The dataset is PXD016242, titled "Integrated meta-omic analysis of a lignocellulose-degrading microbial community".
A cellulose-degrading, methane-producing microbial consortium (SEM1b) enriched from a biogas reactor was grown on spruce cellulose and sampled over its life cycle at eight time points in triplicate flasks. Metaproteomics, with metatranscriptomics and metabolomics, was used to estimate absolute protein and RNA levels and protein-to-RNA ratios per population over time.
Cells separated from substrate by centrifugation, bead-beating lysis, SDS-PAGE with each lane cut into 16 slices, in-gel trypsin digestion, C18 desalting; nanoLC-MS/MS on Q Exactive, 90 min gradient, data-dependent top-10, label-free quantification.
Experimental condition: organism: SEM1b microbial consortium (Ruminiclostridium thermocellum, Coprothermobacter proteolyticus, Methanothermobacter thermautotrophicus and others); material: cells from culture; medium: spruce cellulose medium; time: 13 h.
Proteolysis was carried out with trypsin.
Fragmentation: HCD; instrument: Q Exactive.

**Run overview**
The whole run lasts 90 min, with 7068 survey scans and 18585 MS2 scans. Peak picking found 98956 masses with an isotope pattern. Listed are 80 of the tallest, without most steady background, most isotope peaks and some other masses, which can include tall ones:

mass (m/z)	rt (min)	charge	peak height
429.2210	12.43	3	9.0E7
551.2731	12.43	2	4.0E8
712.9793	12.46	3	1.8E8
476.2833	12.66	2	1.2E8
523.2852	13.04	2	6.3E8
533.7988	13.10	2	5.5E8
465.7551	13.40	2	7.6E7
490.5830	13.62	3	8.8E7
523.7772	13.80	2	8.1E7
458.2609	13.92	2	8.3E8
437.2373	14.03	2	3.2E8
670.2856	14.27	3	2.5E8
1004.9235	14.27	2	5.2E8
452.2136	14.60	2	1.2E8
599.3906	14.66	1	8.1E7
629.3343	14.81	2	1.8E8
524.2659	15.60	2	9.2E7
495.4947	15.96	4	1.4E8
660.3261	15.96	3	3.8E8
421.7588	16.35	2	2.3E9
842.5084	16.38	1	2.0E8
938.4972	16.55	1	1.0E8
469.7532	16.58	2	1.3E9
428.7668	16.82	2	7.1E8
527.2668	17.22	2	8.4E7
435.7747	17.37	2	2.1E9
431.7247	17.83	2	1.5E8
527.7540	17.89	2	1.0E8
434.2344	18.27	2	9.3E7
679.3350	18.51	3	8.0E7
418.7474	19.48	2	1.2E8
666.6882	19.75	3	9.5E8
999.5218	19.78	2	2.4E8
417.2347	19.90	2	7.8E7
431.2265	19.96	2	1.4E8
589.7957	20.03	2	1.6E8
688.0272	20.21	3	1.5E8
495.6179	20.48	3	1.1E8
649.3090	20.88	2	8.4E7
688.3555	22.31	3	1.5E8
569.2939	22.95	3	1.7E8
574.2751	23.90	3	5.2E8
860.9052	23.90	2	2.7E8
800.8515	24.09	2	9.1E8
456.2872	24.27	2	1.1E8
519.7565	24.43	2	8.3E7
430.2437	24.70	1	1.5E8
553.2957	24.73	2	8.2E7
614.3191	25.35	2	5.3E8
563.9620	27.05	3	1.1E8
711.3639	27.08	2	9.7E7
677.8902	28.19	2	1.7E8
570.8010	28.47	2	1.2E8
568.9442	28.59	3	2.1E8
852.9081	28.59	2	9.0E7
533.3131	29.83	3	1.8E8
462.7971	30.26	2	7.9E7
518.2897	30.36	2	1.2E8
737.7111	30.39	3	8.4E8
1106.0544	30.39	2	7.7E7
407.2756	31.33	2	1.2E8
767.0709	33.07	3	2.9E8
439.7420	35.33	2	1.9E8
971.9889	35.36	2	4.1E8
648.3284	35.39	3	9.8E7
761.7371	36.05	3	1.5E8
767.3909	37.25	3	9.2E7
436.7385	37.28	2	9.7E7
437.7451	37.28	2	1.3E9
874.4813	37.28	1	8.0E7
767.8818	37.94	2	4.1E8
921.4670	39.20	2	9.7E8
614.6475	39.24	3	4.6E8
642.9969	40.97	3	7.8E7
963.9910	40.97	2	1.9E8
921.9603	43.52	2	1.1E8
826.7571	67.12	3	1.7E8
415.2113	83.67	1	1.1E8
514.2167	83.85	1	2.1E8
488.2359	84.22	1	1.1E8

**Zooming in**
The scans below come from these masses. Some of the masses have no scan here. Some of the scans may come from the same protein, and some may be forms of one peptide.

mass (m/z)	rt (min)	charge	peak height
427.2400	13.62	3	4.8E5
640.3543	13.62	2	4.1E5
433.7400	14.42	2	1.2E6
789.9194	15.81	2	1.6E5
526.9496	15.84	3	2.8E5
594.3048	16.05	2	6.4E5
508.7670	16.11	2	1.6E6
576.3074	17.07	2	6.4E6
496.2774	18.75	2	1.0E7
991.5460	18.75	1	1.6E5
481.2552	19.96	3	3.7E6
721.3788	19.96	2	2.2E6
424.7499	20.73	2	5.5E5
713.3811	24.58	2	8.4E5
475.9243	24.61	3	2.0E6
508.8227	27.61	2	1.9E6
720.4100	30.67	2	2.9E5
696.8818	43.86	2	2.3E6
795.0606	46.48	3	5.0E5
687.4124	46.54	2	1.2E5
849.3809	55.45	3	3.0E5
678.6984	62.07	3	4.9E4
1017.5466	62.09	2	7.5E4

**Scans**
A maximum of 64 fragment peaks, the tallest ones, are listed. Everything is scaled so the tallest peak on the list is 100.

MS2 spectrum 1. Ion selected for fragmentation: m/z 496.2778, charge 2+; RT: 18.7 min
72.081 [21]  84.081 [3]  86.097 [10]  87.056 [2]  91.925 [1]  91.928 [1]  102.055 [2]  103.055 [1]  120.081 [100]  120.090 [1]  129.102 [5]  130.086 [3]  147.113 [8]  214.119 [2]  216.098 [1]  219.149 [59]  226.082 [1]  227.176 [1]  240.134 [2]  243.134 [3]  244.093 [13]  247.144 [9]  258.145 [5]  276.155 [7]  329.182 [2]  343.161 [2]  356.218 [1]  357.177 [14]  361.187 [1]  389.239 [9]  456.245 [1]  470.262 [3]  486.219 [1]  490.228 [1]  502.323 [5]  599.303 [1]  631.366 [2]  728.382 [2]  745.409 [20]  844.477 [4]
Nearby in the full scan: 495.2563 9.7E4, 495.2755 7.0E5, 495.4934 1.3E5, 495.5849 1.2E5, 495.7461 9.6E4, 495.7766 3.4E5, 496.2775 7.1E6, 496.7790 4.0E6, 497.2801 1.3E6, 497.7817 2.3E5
Assignment: FVNEIIEK - 0.99
From: Phosphoglycerate mutase (Cthe_0707, A3DDB3, Acetivibrio thermocellus)
What each peak is:
- 72.081: imm. V
- 84.081: imm. K-NH3
- 86.097: imm. L/I
- 87.056: imm. N
- 102.055: imm. E
- 120.081: imm. F
- 129.102: y1-H2O
- 130.086: y1-NH3
- 147.113: y1
- 214.119: int. VN
- 216.098: int. NE-CO
- 219.149: a2
- 226.082: int. NE-H2O
- 227.176: int. II
- 243.134: int. EI
- 244.093: int. NE
- 247.144: b2
- 258.145: y2-H2O
- 276.155: y2
- 343.161: int. VNE
- 356.218: int. EII
- 357.177: int. NEI
- 361.187: b3
- 389.239: y3
- 456.245: int. VNEI
- 470.262: int. NEII
- 490.228: b4
- 502.323: y4
- 631.366: y5
- 728.382: y6-NH3
- 745.409: y6
- 844.477: y7

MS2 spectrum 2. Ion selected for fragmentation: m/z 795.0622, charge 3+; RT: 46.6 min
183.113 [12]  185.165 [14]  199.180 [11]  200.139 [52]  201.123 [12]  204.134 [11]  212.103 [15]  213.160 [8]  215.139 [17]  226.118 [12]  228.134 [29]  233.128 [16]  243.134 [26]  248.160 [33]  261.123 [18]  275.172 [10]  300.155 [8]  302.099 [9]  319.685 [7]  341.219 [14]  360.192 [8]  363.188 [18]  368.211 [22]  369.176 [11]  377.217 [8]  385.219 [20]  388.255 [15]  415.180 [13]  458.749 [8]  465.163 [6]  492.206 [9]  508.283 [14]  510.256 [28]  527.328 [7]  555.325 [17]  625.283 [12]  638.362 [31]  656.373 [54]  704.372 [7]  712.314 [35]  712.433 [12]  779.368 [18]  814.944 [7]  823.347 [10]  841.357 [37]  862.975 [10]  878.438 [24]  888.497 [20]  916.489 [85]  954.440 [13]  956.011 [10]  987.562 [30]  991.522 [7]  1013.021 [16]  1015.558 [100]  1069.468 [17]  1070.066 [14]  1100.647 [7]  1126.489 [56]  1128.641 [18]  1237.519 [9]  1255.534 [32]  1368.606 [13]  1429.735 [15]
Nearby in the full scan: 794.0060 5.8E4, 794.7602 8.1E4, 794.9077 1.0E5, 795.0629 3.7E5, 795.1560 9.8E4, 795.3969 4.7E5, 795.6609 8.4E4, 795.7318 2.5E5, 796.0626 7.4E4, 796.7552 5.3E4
Assignment: RLDGITPYVIEGDIESDFDTK - 0.99
From: Hydrogenase accessory protein HypB (Cthe_3017, A3DJT4, Acetivibrio thermocellus)
What each peak is:
- 185.165: int. VI-CO
- 213.160: int. VI
- 215.139: int. IT
- 233.128: int. PY-CO
- 243.134: int. IE
- 248.160: y2
- 261.123: int. PY
- 300.155: int. IEG
- 302.099: int. EGD
- 319.685: b6-H2O^2
- 360.192: int. PYV
- 363.188: y3
- 368.211: b7-H2O^2
- 377.217: b7^2
- 385.219: b3
- 415.180: int. IEGD
- 458.749: b8^2
- 465.163: int. SDFD
- 508.283: b9^2
- 510.256: y4
- 527.328: a5
- 555.325: b5
- 625.283: y5
- 638.362: b6-H2O
- 656.373: b6
- 712.314: y6
- 823.347: y7-H2O
- 841.357: y7
- 888.497: a8
- 916.489: b8
- 954.440: y8
- 987.562: a9
- 1015.558: b9
- 1069.468: y9
- 1100.647: a10
- 1126.489: y10
- 1128.641: b10
- 1237.519: y11-H2O
- 1255.534: y11
- 1368.606: y12
- 1429.735: b13

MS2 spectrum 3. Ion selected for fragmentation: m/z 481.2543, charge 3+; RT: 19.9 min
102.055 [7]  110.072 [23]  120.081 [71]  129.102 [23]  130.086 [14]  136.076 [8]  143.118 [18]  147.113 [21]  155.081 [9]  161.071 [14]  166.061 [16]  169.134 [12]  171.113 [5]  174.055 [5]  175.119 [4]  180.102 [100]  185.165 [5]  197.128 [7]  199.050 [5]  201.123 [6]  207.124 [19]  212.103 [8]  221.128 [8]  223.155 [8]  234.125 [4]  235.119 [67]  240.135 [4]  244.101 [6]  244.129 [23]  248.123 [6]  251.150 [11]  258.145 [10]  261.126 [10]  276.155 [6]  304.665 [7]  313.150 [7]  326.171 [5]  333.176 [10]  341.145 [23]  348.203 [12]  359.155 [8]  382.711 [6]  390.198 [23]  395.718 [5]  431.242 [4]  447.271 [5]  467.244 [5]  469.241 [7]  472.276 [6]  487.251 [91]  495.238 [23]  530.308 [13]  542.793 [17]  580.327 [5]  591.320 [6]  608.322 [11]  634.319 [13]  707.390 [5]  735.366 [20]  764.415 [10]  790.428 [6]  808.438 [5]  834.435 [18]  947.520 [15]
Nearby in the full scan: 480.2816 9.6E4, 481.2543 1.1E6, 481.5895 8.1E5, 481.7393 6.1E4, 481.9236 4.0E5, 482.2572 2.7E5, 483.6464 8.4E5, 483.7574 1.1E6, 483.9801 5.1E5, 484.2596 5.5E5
Assignment: LM[Oxidation]PHLVTFPGGEK - 0.99
From: Phosphoglycerate mutase (Cthe_0707, A3DDB3, Acetivibrio thermocellus)
What each peak is:
- 102.055: imm. E
- 110.072: imm. H
- 120.081: imm. F
- 129.102: y1-H2O
- 130.086: y1-NH3
- 147.113: y1
- 155.081: int. PG
- 197.128: b2-CH4SO
- 201.123: int. VT
- 207.124: int. PH-CO
- 212.103: int. PGG
- 223.155: int. HL-CO
- 235.119: int. PH
- 244.129: y5^2
- 248.123: b4^2
- 251.150: int. HL
- 258.145: y2-H2O
- 261.126: b2
- 276.155: y2
- 304.665: b5^2
- 333.176: y3
- 341.145: int. PGGE
- 348.203: int. PHL
- 390.198: y4
- 395.718: b7-H2O^2
- 431.242: b4-CH4SO
- 447.271: int. PHLV
- 467.244: a4
- 469.241: y5-H2O
- 487.251: y5
- 495.238: b4
- 542.793: y10^2
- 580.327: a5
- 591.320: y11^2
- 608.322: b5
- 634.319: y6
- 707.390: b6
- 735.366: y7
- 790.428: b7-H2O
- 808.438: b7
- 834.435: y8
- 947.520: y9

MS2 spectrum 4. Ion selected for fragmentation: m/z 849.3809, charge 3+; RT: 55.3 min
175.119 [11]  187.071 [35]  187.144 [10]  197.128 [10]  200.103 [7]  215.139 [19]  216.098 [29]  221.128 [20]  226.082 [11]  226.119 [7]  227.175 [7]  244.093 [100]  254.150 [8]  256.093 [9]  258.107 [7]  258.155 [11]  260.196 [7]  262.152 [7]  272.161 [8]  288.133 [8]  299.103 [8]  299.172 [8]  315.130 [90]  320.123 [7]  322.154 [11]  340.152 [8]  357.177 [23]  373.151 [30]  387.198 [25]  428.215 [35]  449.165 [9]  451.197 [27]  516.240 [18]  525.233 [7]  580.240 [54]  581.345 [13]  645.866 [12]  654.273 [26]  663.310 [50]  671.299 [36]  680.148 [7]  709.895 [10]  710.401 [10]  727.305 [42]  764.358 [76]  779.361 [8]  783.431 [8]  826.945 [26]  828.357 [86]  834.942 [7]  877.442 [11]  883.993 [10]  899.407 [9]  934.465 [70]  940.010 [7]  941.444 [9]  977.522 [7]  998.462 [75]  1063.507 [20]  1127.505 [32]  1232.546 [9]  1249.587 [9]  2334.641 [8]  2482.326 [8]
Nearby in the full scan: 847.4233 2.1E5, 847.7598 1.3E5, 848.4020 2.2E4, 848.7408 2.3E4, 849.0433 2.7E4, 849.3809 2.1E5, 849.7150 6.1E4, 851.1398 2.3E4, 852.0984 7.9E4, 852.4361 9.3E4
Assignment: NEALNEIDFGEWEGLTFEEM[Oxidation]R at M+1 - 0.99
From: Phosphoglycerate mutase (Cthe_0707, A3DDB3, Acetivibrio thermocellus)
What each peak is:
- 175.119: y1
- 187.071: int. GE
- 187.144: int. LT-CO
- 197.128: int. LT-H2O
- 215.139: int. LT
- 216.098: a2
- 226.082: b2-H2O
- 244.093: b2
- 254.150: int. GLT-H2O
- 258.155: y2-CH4SO
- 272.161: int. GLT
- 299.172: int. ALN
- 315.130: b3
- 320.123: int. DFG
- 322.154: y2
- 357.177: int. LNE
- 373.151: int. GEW
- 387.198: y3-CH4SO
- 428.215: b4
- 449.165: int. DFGE
- 451.197: y3
- 516.240: y4-CH4SO
- 525.233: b5-NH3
- 580.240: y4
- 654.273: b6-NH3
- 663.310: y5-CH4SO
- 671.299: b6
- 727.305: y5
- 764.358: y6-CH4SO
- 828.357: y6
- 877.442: y7-CH4SO
- 899.407: b8
- 934.465: y8-CH4SO
- 941.444: y7
- 998.462: y8
- 1063.507: y9-CH4SO
- 1127.505: y9
- 1232.546: b11
- 1249.587: y10-CH4SO

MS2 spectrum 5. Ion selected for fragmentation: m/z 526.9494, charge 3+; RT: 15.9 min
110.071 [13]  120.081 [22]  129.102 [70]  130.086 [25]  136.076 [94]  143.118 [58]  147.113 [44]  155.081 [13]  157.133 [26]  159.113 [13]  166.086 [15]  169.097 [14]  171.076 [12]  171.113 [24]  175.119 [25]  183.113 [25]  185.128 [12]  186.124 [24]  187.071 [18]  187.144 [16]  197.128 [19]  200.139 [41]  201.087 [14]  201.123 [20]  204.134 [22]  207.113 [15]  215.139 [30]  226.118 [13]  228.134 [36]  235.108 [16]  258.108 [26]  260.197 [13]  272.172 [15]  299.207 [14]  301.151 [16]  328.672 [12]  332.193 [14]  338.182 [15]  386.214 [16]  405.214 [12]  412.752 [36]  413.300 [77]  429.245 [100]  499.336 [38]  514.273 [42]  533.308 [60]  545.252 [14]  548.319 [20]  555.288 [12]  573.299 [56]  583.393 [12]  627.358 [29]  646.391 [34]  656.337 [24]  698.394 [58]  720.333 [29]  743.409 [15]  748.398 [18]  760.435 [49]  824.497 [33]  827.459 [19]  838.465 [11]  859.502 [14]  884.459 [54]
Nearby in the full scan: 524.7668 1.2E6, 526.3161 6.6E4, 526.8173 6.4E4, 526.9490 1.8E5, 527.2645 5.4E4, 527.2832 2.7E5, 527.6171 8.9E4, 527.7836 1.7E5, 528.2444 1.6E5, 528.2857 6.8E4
Assignment: KGIYAINVM[Oxidation]GSPGAGK - 0.99
From: Hydrogenase accessory protein HypB (Cthe_3017, A3DJT4, Acetivibrio thermocellus)
What each peak is:
- 129.102: y1-H2O
- 130.086: y1-NH3
- 136.076: imm. Y
- 147.113: y1
- 169.097: b2-NH3
- 186.124: b2
- 204.134: y2
- 226.118: int. PGA
- 299.207: b3
- 332.193: y4
- 405.214: int. GIYA
- 429.245: y5
- 533.308: b5
- 555.288: y7-H2O
- 573.299: y7
- 646.391: b6
- 656.337: y8-CH4SO
- 720.333: y8
- 743.409: b7-NH3
- 760.435: b7
- 859.502: b8
Probable second peptide in the scan: GLGEALQNPR (2+, m/z 527.79): b2 171.113, y1 175.119, b3 228.134, y2 272.172, y3 386.214, y4 514.273, y5 627.358, y6 698.394, y8 884.459

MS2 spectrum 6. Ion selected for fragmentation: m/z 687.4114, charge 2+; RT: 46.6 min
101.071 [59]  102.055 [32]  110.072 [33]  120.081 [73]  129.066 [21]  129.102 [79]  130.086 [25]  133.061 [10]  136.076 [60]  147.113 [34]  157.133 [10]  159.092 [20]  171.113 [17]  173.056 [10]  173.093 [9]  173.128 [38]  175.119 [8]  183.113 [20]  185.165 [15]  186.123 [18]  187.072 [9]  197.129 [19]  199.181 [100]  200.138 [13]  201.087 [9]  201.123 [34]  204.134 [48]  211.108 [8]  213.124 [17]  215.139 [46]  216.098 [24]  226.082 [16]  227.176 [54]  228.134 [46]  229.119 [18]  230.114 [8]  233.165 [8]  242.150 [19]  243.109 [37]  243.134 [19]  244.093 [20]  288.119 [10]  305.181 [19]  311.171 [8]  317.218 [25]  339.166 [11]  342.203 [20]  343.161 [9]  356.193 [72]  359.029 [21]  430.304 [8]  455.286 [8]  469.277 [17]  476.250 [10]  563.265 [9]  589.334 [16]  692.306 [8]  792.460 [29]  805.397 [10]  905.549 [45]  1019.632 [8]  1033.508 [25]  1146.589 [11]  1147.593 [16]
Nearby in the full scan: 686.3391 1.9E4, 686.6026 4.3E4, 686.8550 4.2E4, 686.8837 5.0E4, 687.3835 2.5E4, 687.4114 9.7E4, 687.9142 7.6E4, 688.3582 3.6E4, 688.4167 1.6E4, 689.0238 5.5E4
Assignment: INQILSQFLLGK - 0.99
From: Phosphoribosylaminoimidazole-succinocarboxamide synthase (purC, B5Y714, Coprothermobacter proteolyticus)
What each peak is:
- 101.071: imm. Q
- 120.081: imm. F
- 129.102: y1-H2O
- 130.086: y1-NH3
- 147.113: y1
- 186.123: y2-H2O
- 200.138: a2
- 204.134: y2
- 211.108: b2-NH3
- 228.134: b2
- 317.218: y3
- 339.166: b3-NH3
- 356.193: b3
- 430.304: y4
- 469.277: b4
- 476.250: int. LSQF
- 792.460: y7
- 905.549: y8

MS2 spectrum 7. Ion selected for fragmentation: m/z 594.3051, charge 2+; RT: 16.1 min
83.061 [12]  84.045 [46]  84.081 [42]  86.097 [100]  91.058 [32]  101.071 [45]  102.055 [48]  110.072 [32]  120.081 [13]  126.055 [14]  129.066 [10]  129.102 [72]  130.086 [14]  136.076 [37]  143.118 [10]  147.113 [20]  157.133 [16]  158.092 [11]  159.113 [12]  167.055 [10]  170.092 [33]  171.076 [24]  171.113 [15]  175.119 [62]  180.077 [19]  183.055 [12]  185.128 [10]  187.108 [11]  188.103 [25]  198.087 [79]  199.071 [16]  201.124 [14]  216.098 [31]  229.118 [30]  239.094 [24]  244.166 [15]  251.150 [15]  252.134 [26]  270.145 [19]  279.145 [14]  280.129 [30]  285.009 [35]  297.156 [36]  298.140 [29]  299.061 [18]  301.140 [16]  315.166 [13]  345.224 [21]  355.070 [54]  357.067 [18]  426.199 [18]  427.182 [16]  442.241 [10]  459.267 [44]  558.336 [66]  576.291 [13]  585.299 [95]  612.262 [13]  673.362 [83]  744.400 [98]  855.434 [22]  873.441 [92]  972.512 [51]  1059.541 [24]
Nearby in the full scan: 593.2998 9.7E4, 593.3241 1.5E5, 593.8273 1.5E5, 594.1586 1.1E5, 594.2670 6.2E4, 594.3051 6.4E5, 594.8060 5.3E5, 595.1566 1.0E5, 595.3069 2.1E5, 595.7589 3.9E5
Assignment: QSVEADVNGLR - 0.99
What each peak is:
- 84.045: imm. E-H2O
- 86.097: imm. L/I
- 101.071: a1
- 102.055: imm. E
- 143.118: int. GL-CO
- 158.092: y1-NH3
- 159.113: int. SV-CO
- 171.113: int. GL
- 175.119: y1
- 187.108: int. SV
- 188.103: a2
- 198.087: b2-H2O
- 199.071: b2-NH3
- 201.124: int. VE-CO
- 216.098: b2
- 229.118: int. VE
- 297.156: b3-H2O
- 298.140: b3-NH3
- 315.166: b3
- 345.224: y3
- 426.199: b4-H2O
- 427.182: b4-NH3
- 442.241: y4-NH3
- 459.267: y4
- 558.336: y5
- 585.299: precursor-H2O^2
- 612.262: b6-H2O
- 673.362: y6
- 744.400: y7
- 855.434: y8-H2O
- 873.441: y8
- 972.512: y9
- 1059.541: y10

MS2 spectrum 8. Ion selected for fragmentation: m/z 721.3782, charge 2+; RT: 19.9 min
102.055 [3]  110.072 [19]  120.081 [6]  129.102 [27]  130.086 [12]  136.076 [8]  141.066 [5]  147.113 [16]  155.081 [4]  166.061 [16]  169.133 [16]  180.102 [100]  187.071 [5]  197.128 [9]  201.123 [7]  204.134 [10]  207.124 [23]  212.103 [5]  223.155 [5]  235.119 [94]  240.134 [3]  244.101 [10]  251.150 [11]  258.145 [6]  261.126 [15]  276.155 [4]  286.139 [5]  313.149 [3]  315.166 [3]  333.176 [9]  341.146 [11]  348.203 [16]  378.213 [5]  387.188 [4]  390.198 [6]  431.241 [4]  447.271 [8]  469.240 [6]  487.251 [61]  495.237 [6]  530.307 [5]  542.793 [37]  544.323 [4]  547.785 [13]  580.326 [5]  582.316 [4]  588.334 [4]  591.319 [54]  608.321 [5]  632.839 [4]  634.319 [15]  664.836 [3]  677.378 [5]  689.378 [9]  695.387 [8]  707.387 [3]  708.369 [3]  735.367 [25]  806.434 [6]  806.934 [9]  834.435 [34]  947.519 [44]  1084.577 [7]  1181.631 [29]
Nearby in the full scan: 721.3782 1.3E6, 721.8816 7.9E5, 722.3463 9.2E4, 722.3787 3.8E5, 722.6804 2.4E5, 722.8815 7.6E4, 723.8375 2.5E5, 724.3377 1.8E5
The same neutral mass as scan 3, at another charge and at about the same time. Shared peaks include that scan's y4, y5, y6, y7, y8, y9, y10^2 and y11^2.
Assignment: LM[Oxidation]PHLVTFPGGEK - 0.99
From: Phosphoglycerate mutase (Cthe_0707, A3DDB3, Acetivibrio thermocellus)
What each peak is:
- 102.055: imm. E
- 110.072: imm. H
- 120.081: imm. F
- 129.102: y1-H2O
- 130.086: y1-NH3
- 147.113: y1
- 155.081: int. PG
- 187.071: int. GE
- 197.128: b2-CH4SO
- 201.123: int. VT
- 207.124: int. PH-CO
- 212.103: int. PGG
- 223.155: int. HL-CO
- 235.119: int. PH
- 251.150: int. HL
- 258.145: y2-H2O
- 261.126: b2
- 276.155: y2
- 315.166: y3-H2O
- 333.176: y3
- 341.146: int. PGGE
- 348.203: int. PHL
- 390.198: y4
- 431.241: b4-CH4SO
- 447.271: int. PHLV
- 469.240: y5-H2O
- 487.251: y5
- 495.237: b4
- 542.793: y10^2
- 544.323: b5-CH4SO
- 580.326: a5
- 582.316: y11-H2O^2
- 591.319: y11^2
- 608.321: b5
- 632.839: y12-CH4SO^2
- 634.319: y6
- 664.836: y12^2
- 689.378: b6-H2O
- 695.387: int. PHLVTF
- 707.387: b6
- 735.367: y7
- 834.435: y8
- 947.519: y9
- 1084.577: y10
- 1181.631: y11

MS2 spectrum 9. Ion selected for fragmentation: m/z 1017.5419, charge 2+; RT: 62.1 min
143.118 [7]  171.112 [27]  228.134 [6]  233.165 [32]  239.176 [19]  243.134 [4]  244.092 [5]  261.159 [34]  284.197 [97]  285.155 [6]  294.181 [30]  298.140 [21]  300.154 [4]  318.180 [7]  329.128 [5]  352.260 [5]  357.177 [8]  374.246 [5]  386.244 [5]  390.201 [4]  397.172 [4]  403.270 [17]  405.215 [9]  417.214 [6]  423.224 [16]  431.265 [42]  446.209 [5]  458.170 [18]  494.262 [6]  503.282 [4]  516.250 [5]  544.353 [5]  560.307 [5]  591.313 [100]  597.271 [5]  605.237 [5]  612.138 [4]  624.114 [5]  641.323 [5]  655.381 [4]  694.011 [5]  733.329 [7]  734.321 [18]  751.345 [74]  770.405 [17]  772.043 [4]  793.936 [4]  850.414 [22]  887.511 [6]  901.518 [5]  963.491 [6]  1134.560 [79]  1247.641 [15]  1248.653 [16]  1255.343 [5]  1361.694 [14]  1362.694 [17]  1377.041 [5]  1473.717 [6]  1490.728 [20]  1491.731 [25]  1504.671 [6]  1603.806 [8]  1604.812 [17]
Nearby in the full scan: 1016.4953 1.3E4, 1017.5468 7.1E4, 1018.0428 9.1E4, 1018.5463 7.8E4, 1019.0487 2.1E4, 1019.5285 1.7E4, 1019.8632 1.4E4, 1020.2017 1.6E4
Assignment: GILFIENIGNLVC[Carbamidomethyl]PAEFK - 0.99
From: Hydrogenase accessory protein HypB (Cthe_3017, A3DJT4, Acetivibrio thermocellus)
What each peak is:
- 143.118: a2
- 171.112: b2
- 228.134: int. NI
- 233.165: int. LF-CO
- 243.134: int. IE
- 244.092: int. EN
- 261.159: int. LF
- 284.197: b3
- 285.155: int. NIG
- 294.181: y2
- 298.140: int. PAE
- 329.128: int. C[Carbamidomethyl]PA
- 357.177: int. IEN
- 374.246: int. ILF
- 390.201: int. FIE
- 403.270: a4
- 405.215: y3-H2O
- 423.224: y3
- 431.265: b4
- 458.170: int. C[Carbamidomethyl]PAE
- 494.262: y4
- 503.282: int. LFIE
- 544.353: b5
- 591.313: y5
- 655.381: b6-H2O
- 733.329: y6-H2O
- 734.321: y6-NH3
- 751.345: y6
- 770.405: b7-NH3
- 850.414: y7
- 963.491: y8
- 1134.560: y10
- 1247.641: y11
- 1248.653: y11 iso1
- 1361.694: y12
- 1362.694: y12 iso1
- 1473.717: y13-NH3
- 1490.728: y13
- 1491.731: y13 iso1
- 1603.806: y14

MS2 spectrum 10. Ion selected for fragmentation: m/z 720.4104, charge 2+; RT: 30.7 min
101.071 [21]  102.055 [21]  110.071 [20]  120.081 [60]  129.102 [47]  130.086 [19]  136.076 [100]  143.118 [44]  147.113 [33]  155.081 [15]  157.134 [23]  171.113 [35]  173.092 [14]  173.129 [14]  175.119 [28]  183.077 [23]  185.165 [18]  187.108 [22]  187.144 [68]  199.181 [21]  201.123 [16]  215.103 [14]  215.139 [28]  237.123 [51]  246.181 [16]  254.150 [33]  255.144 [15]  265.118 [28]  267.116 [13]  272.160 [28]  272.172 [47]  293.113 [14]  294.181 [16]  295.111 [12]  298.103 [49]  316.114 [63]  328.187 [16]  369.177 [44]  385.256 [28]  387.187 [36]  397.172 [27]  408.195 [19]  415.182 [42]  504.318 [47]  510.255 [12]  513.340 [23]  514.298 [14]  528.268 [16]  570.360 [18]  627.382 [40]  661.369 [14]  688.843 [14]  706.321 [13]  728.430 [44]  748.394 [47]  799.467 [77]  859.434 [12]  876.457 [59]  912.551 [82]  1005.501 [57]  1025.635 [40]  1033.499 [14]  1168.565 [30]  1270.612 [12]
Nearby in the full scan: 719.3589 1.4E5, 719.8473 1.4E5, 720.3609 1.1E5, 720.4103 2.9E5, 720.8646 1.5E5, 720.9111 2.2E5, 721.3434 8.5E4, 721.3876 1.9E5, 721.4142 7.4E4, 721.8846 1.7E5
Assignment: EADVILATGGPGLVK - 0.99
From: Aldehyde-alcohol dehydrogenase (Cthe_0423, A3DCI2, Acetivibrio thermocellus)
What each peak is:
- 102.055: a1
- 129.102: y1-H2O
- 130.086: y1-NH3
- 147.113: y1
- 173.092: a2
- 183.077: b2-H2O
- 246.181: y2
- 298.103: b3-H2O
- 316.114: b3
- 328.187: int. DVI
- 387.187: a4
- 397.172: b4-H2O
- 415.182: b4
- 504.318: y11-H2O^2
- 510.255: b5-H2O
- 513.340: y5
- 528.268: b5
- 570.360: y6
- 627.382: y7
- 728.430: y8
- 799.467: y9
- 912.551: y10
- 1025.635: y11
Probable second peptide in the scan: GLTYEQSFELPR (2+, m/z 720.36): b2 171.113, y1 175.119, b3 272.160, y2 272.172, y3 385.256, y4 514.298, y5 661.369, y6 748.394, y7 876.457, y8 1005.501, y9 1168.565

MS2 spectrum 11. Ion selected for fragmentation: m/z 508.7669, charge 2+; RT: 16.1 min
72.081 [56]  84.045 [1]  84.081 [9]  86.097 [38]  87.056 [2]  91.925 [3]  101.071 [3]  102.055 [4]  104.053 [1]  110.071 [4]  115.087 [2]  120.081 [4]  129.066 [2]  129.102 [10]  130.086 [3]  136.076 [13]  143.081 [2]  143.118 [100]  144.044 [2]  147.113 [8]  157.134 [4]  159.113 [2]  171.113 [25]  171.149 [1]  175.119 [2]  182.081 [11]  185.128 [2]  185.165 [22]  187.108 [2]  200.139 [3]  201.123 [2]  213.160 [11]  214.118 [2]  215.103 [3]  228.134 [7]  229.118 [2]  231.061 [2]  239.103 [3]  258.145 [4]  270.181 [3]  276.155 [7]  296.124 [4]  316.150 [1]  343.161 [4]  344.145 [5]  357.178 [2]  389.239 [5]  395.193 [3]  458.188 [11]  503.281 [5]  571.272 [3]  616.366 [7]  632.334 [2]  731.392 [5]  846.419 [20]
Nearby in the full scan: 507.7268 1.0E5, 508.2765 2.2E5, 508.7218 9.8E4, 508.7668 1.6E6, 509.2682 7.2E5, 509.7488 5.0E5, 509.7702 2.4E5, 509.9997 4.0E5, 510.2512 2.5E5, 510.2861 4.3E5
Assignment: AVDDLNIEK - 0.99
From: Hydrogenase accessory protein HypB (Cthe_3017, A3DJT4, Acetivibrio thermocellus)
What each peak is:
- 72.081: imm. V
- 84.045: imm. E-H2O
- 84.081: imm. K-NH3
- 86.097: imm. L/I
- 87.056: imm. N
- 102.055: imm. E
- 129.102: y1-H2O
- 130.086: y1-NH3
- 143.118: a2
- 147.113: y1
- 171.113: b2
- 187.108: int. VD-CO
- 200.139: int. LN-CO
- 201.123: int. DL-CO
- 215.103: int. VD
- 228.134: int. LN
- 229.118: int. DL
- 231.061: int. DD
- 258.145: a3
- 276.155: y2
- 343.161: int. DLN
- 344.145: int. DDL
- 357.178: int. NIE
- 389.239: y3
- 458.188: int. DDLN
- 503.281: y4
- 616.366: y5
- 731.392: y6
- 846.419: y7

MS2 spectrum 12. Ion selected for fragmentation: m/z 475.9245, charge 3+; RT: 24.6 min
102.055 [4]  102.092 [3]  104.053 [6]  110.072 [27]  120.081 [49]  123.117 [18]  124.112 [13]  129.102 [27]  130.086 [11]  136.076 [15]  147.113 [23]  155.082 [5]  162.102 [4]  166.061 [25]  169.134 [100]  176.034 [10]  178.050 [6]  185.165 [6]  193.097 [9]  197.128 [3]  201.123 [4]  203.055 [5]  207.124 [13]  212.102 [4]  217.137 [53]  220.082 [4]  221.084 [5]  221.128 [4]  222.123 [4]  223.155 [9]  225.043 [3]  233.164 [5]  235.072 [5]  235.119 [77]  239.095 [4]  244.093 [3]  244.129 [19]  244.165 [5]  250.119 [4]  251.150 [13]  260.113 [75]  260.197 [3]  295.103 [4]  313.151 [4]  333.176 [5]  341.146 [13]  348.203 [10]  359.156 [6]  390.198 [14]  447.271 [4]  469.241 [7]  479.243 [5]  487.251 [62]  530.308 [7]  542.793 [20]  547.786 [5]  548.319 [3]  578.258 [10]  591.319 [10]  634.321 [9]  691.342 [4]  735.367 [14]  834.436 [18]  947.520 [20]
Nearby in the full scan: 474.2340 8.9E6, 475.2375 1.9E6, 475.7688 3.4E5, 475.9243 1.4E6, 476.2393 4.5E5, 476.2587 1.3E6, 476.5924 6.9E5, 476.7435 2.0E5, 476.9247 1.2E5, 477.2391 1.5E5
Compared with scan 3, the neutral mass is about 15.99 Da lighter. Recurring here: scan 3's y5, y5^2, y6, y7, y8, y9, y10^2 and y11^2. Shifted by that mass: scan 3's b4 to 479.243.
Assignment: LMPHLVTFPGGEK - 0.99
From: Phosphoglycerate mutase (Cthe_0707, A3DDB3, Acetivibrio thermocellus)
What each peak is:
- 102.055: imm. E
- 104.053: imm. M
- 110.072: imm. H
- 120.081: imm. F
- 129.102: y1-H2O
- 130.086: y1-NH3
- 147.113: y1
- 212.102: int. PGG
- 217.137: a2
- 244.093: int. GGE
- 244.129: y5^2
- 333.176: y3
- 341.146: int. PGGE
- 348.203: int. PHL
- 390.198: y4
- 447.271: int. PHLV
- 469.241: y5-H2O
- 479.243: b4
- 487.251: y5
- 542.793: y10^2
- 548.319: int. PHLVT
- 591.319: y11^2
- 634.321: y6
- 735.367: y7
- 834.436: y8
- 947.520: y9

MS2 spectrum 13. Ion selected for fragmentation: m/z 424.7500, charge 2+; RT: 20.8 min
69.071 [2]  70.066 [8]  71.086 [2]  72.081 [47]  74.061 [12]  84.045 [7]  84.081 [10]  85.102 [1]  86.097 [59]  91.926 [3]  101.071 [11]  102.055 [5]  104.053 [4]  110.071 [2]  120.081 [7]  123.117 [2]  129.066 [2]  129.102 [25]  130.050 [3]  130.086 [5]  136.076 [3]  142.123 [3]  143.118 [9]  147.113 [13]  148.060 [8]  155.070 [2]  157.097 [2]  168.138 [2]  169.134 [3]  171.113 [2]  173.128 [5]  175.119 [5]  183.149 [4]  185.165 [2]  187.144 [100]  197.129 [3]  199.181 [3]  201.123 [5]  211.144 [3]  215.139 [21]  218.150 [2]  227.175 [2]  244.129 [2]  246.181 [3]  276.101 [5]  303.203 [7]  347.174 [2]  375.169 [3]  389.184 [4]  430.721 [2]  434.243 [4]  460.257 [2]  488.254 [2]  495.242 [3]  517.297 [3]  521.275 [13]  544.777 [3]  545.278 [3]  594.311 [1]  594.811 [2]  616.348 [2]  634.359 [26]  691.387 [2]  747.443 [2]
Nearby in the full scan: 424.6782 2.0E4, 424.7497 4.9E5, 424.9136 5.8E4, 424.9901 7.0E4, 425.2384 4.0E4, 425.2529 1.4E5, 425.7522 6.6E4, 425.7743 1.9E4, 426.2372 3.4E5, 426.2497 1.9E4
Assignment: TLLSMGVK - 0.99
From: Hydrogenase accessory protein HypB (Cthe_3017, A3DJT4, Acetivibrio thermocellus)
What each peak is:
- 72.081: imm. V
- 74.061: a1
- 84.081: imm. K-NH3
- 86.097: imm. L/I
- 104.053: imm. M
- 129.102: y1-H2O
- 130.086: y1-NH3
- 147.113: y1
- 157.097: int. GV
- 173.128: int. LS-CO
- 187.144: a2
- 197.129: b2-H2O
- 199.181: int. LL-CO
- 201.123: int. LS
- 215.139: b2
- 227.175: int. LL
- 246.181: y2
- 276.101: int. SMG
- 303.203: y3
- 375.169: int. SMGV
- 389.184: int. LSMG
- 434.243: y4
- 521.275: y5
- 616.348: y6-H2O
- 634.359: y6
- 747.443: y7

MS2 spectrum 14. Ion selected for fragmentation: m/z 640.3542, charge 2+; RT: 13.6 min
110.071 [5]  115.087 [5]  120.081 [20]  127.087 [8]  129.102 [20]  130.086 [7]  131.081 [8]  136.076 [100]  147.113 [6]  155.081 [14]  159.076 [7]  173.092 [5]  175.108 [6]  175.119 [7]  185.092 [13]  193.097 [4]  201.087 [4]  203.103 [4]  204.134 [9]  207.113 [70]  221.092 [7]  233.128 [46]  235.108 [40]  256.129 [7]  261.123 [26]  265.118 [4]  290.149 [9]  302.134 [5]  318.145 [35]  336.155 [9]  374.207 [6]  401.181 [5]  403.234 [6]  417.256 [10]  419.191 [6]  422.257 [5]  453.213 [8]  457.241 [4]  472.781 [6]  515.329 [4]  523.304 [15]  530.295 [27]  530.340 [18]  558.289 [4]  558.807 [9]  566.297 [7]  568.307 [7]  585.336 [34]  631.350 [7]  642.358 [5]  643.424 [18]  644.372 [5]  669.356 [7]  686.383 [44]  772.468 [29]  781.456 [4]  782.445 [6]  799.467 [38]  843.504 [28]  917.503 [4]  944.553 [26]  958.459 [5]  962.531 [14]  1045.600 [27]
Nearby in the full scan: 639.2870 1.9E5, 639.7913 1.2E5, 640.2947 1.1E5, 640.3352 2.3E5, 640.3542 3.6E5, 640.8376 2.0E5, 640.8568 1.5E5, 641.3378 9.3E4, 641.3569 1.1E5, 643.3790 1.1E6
Assignment: AYTTAEIINRK - 0.99
From: Phosphoglycerate mutase (Cthe_0707, A3DDB3, Acetivibrio thermocellus)
What each peak is:
- 129.102: y1-H2O
- 130.086: y1-NH3
- 136.076: imm. Y
- 147.113: y1
- 155.081: int. TA-H2O
- 173.092: int. TA
- 175.108: int. TT-CO
- 185.092: int. TT-H2O
- 201.087: int. AE
- 203.103: int. TT
- 207.113: a2
- 235.108: b2
- 265.118: int. YT
- 302.134: int. TAE
- 318.145: b3-H2O
- 336.155: b3
- 417.256: y3
- 419.191: b4-H2O
- 422.257: y7^2
- 472.781: y8^2
- 523.304: y9^2
- 530.340: y4
- 631.350: precursor-H2O^2
- 643.424: y5
- 772.468: y6
- 843.504: y7
- 944.553: y8
- 1045.600: y9

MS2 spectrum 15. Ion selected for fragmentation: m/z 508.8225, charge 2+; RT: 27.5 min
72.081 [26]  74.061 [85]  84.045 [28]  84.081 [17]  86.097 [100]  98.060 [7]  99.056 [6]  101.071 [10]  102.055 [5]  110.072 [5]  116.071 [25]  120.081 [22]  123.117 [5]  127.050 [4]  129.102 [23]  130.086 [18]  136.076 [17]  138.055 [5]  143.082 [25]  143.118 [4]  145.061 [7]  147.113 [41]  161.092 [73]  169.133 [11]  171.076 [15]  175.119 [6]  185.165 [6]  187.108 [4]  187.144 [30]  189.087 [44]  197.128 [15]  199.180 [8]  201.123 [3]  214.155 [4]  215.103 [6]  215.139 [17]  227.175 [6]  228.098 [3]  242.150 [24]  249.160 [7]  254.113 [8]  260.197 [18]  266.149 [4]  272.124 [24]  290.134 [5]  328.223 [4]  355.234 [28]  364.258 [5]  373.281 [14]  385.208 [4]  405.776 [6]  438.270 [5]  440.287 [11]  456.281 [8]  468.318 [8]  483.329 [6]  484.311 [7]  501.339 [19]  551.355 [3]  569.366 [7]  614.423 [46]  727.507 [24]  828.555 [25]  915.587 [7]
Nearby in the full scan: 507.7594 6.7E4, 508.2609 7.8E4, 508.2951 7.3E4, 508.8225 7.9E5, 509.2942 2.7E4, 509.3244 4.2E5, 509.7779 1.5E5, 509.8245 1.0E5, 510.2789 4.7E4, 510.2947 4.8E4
Assignment: TSTLIQIIK - 0.99
From: Hydrogenase accessory protein HypB (Cthe_3017, A3DJT4, Acetivibrio thermocellus)
What each peak is:
- 74.061: a1
- 84.045: imm. Q-NH3
- 84.081: imm. K-NH3
- 86.097: imm. L/I
- 101.071: imm. Q
- 129.102: y1-H2O
- 130.086: y1-NH3
- 147.113: y1
- 161.092: a2
- 171.076: b2-H2O
- 187.144: int. TL-CO
- 189.087: b2
- 197.128: int. TL-H2O
- 199.180: int. LI-CO
- 214.155: int. IQ-CO
- 215.139: int. TL
- 227.175: int. LI
- 242.150: int. IQ
- 260.197: y2
- 272.124: b3-H2O
- 290.134: b3
- 328.223: int. TLI
- 355.234: int. LIQ
- 364.258: y6^2
- 373.281: y3
- 385.208: b4-H2O
- 405.776: y7-H2O^2
- 456.281: int. TLIQ
- 468.318: int. LIQI
- 483.329: y4-H2O
- 484.311: y4-NH3
- 501.339: y4
- 614.423: y5
- 727.507: y6
- 828.555: y7
- 915.587: y8

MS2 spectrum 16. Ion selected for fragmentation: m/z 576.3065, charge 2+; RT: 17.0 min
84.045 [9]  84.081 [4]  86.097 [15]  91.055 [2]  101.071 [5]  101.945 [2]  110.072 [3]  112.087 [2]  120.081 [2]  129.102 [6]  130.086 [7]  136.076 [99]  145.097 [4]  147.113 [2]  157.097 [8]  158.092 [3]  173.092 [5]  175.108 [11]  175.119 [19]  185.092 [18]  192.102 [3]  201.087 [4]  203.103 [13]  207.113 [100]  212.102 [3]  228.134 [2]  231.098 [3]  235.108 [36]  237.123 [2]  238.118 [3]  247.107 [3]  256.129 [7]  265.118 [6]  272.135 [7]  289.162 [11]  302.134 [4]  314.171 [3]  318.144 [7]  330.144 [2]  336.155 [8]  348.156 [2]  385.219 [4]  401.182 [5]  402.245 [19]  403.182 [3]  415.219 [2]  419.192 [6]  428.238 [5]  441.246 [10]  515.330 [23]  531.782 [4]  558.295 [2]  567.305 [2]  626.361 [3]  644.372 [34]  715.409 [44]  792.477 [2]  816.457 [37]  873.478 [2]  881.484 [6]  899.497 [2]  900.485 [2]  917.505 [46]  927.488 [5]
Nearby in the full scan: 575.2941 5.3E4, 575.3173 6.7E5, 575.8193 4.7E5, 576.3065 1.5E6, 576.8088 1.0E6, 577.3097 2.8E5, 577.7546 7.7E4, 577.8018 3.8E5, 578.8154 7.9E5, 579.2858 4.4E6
Relative to scan 14, this peptide measures about 128.10 Da lighter. The peaks in common include scan 14's b2 and b3. Moved by the same mass: that scan's y3 to 289.162 (y2 here), y4 to 402.245 (y3 here), y5 to 515.330 (y4 here), y6 to 644.372 (y5 here), y7 to 715.409 (y6 here).
Assignment: AYTTAEIINR - 0.99
From: Phosphoglycerate mutase (Cthe_0707, A3DDB3, Acetivibrio thermocellus)
What each peak is:
- 84.045: imm. E-H2O
- 86.097: imm. L/I
- 112.087: imm. R-NH3
- 136.076: imm. Y
- 145.097: int. TA-CO
- 158.092: y1-NH3
- 173.092: int. TA
- 175.108: int. TT-CO
- 175.119: y1
- 185.092: int. TT-H2O
- 201.087: int. AE
- 203.103: int. TT
- 207.113: a2
- 228.134: int. IN
- 235.108: b2
- 237.123: int. YT-CO
- 247.107: int. YT-H2O
- 265.118: int. YT
- 272.135: y2-NH3
- 289.162: y2
- 302.134: int. TAE
- 314.171: int. AEI
- 318.144: b3-H2O
- 336.155: b3
- 385.219: y3-NH3
- 402.245: y3
- 403.182: int. TTAE
- 415.219: int. TAEI
- 419.192: b4-H2O
- 515.330: y4
- 531.782: y9-H2O^2
- 567.305: precursor-H2O^2
- 626.361: y5-H2O
- 644.372: y5
- 715.409: y6
- 816.457: y7
- 899.497: y8-H2O
- 900.485: y8-NH3
- 917.505: y8

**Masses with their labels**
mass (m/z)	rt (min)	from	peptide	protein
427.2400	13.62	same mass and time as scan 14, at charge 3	AYTTAEIINRK	Phosphoglycerate mutase (A3DDB3)
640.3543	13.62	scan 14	AYTTAEIINRK	Phosphoglycerate mutase (A3DDB3)
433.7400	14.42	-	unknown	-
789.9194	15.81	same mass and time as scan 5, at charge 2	KGIYAINVM[Oxidation]GSPGAGK	Hydrogenase accessory protein HypB (A3DJT4)
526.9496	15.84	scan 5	KGIYAINVM[Oxidation]GSPGAGK	Hydrogenase accessory protein HypB (A3DJT4)
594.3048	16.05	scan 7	QSVEADVNGLR	-
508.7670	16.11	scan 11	AVDDLNIEK	Hydrogenase accessory protein HypB (A3DJT4)
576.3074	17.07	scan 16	AYTTAEIINR	Phosphoglycerate mutase (A3DDB3)
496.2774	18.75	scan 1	FVNEIIEK	Phosphoglycerate mutase (A3DDB3)
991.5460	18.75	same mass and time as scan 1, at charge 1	FVNEIIEK	Phosphoglycerate mutase (A3DDB3)
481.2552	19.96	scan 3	LM[Oxidation]PHLVTFPGGEK	Phosphoglycerate mutase (A3DDB3)
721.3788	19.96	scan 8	LM[Oxidation]PHLVTFPGGEK	Phosphoglycerate mutase (A3DDB3)
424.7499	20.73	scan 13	TLLSMGVK	Hydrogenase accessory protein HypB (A3DJT4)
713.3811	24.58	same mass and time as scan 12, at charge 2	LMPHLVTFPGGEK	Phosphoglycerate mutase (A3DDB3)
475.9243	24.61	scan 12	LMPHLVTFPGGEK	Phosphoglycerate mutase (A3DDB3)
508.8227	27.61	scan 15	TSTLIQIIK	Hydrogenase accessory protein HypB (A3DJT4)
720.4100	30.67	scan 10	EADVILATGGPGLVK	Aldehyde-alcohol dehydrogenase (A3DCI2)
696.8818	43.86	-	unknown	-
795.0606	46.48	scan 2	RLDGITPYVIEGDIESDFDTK	Hydrogenase accessory protein HypB (A3DJT4)
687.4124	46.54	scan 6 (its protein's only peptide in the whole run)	INQILSQFLLGK	purC (rests on one peptide)
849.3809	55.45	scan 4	NEALNEIDFGEWEGLTFEEM[Oxidation]R at M+1	Phosphoglycerate mutase (A3DDB3)
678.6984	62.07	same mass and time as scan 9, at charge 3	GILFIENIGNLVC[Carbamidomethyl]PAEFK	Hydrogenase accessory protein HypB (A3DJT4)
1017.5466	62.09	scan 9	GILFIENIGNLVC[Carbamidomethyl]PAEFK	Hydrogenase accessory protein HypB (A3DJT4)

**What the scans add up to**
- Scans 1, 3, 4, 8, 12, 14 and 16: 5 peptides of Phosphoglycerate mutase (Cthe_0707, A3DDB3, Acetivibrio thermocellus). These scans cover residues 59-69, 77-97, 109-121 and 133-140 of its 209 residues.
- Scans 2, 5, 9, 11, 13 and 15: 6 peptides of Hydrogenase accessory protein HypB (Cthe_3017, A3DJT4, Acetivibrio thermocellus). These scans cover residues 31-84 and 104-130 of its 217 residues.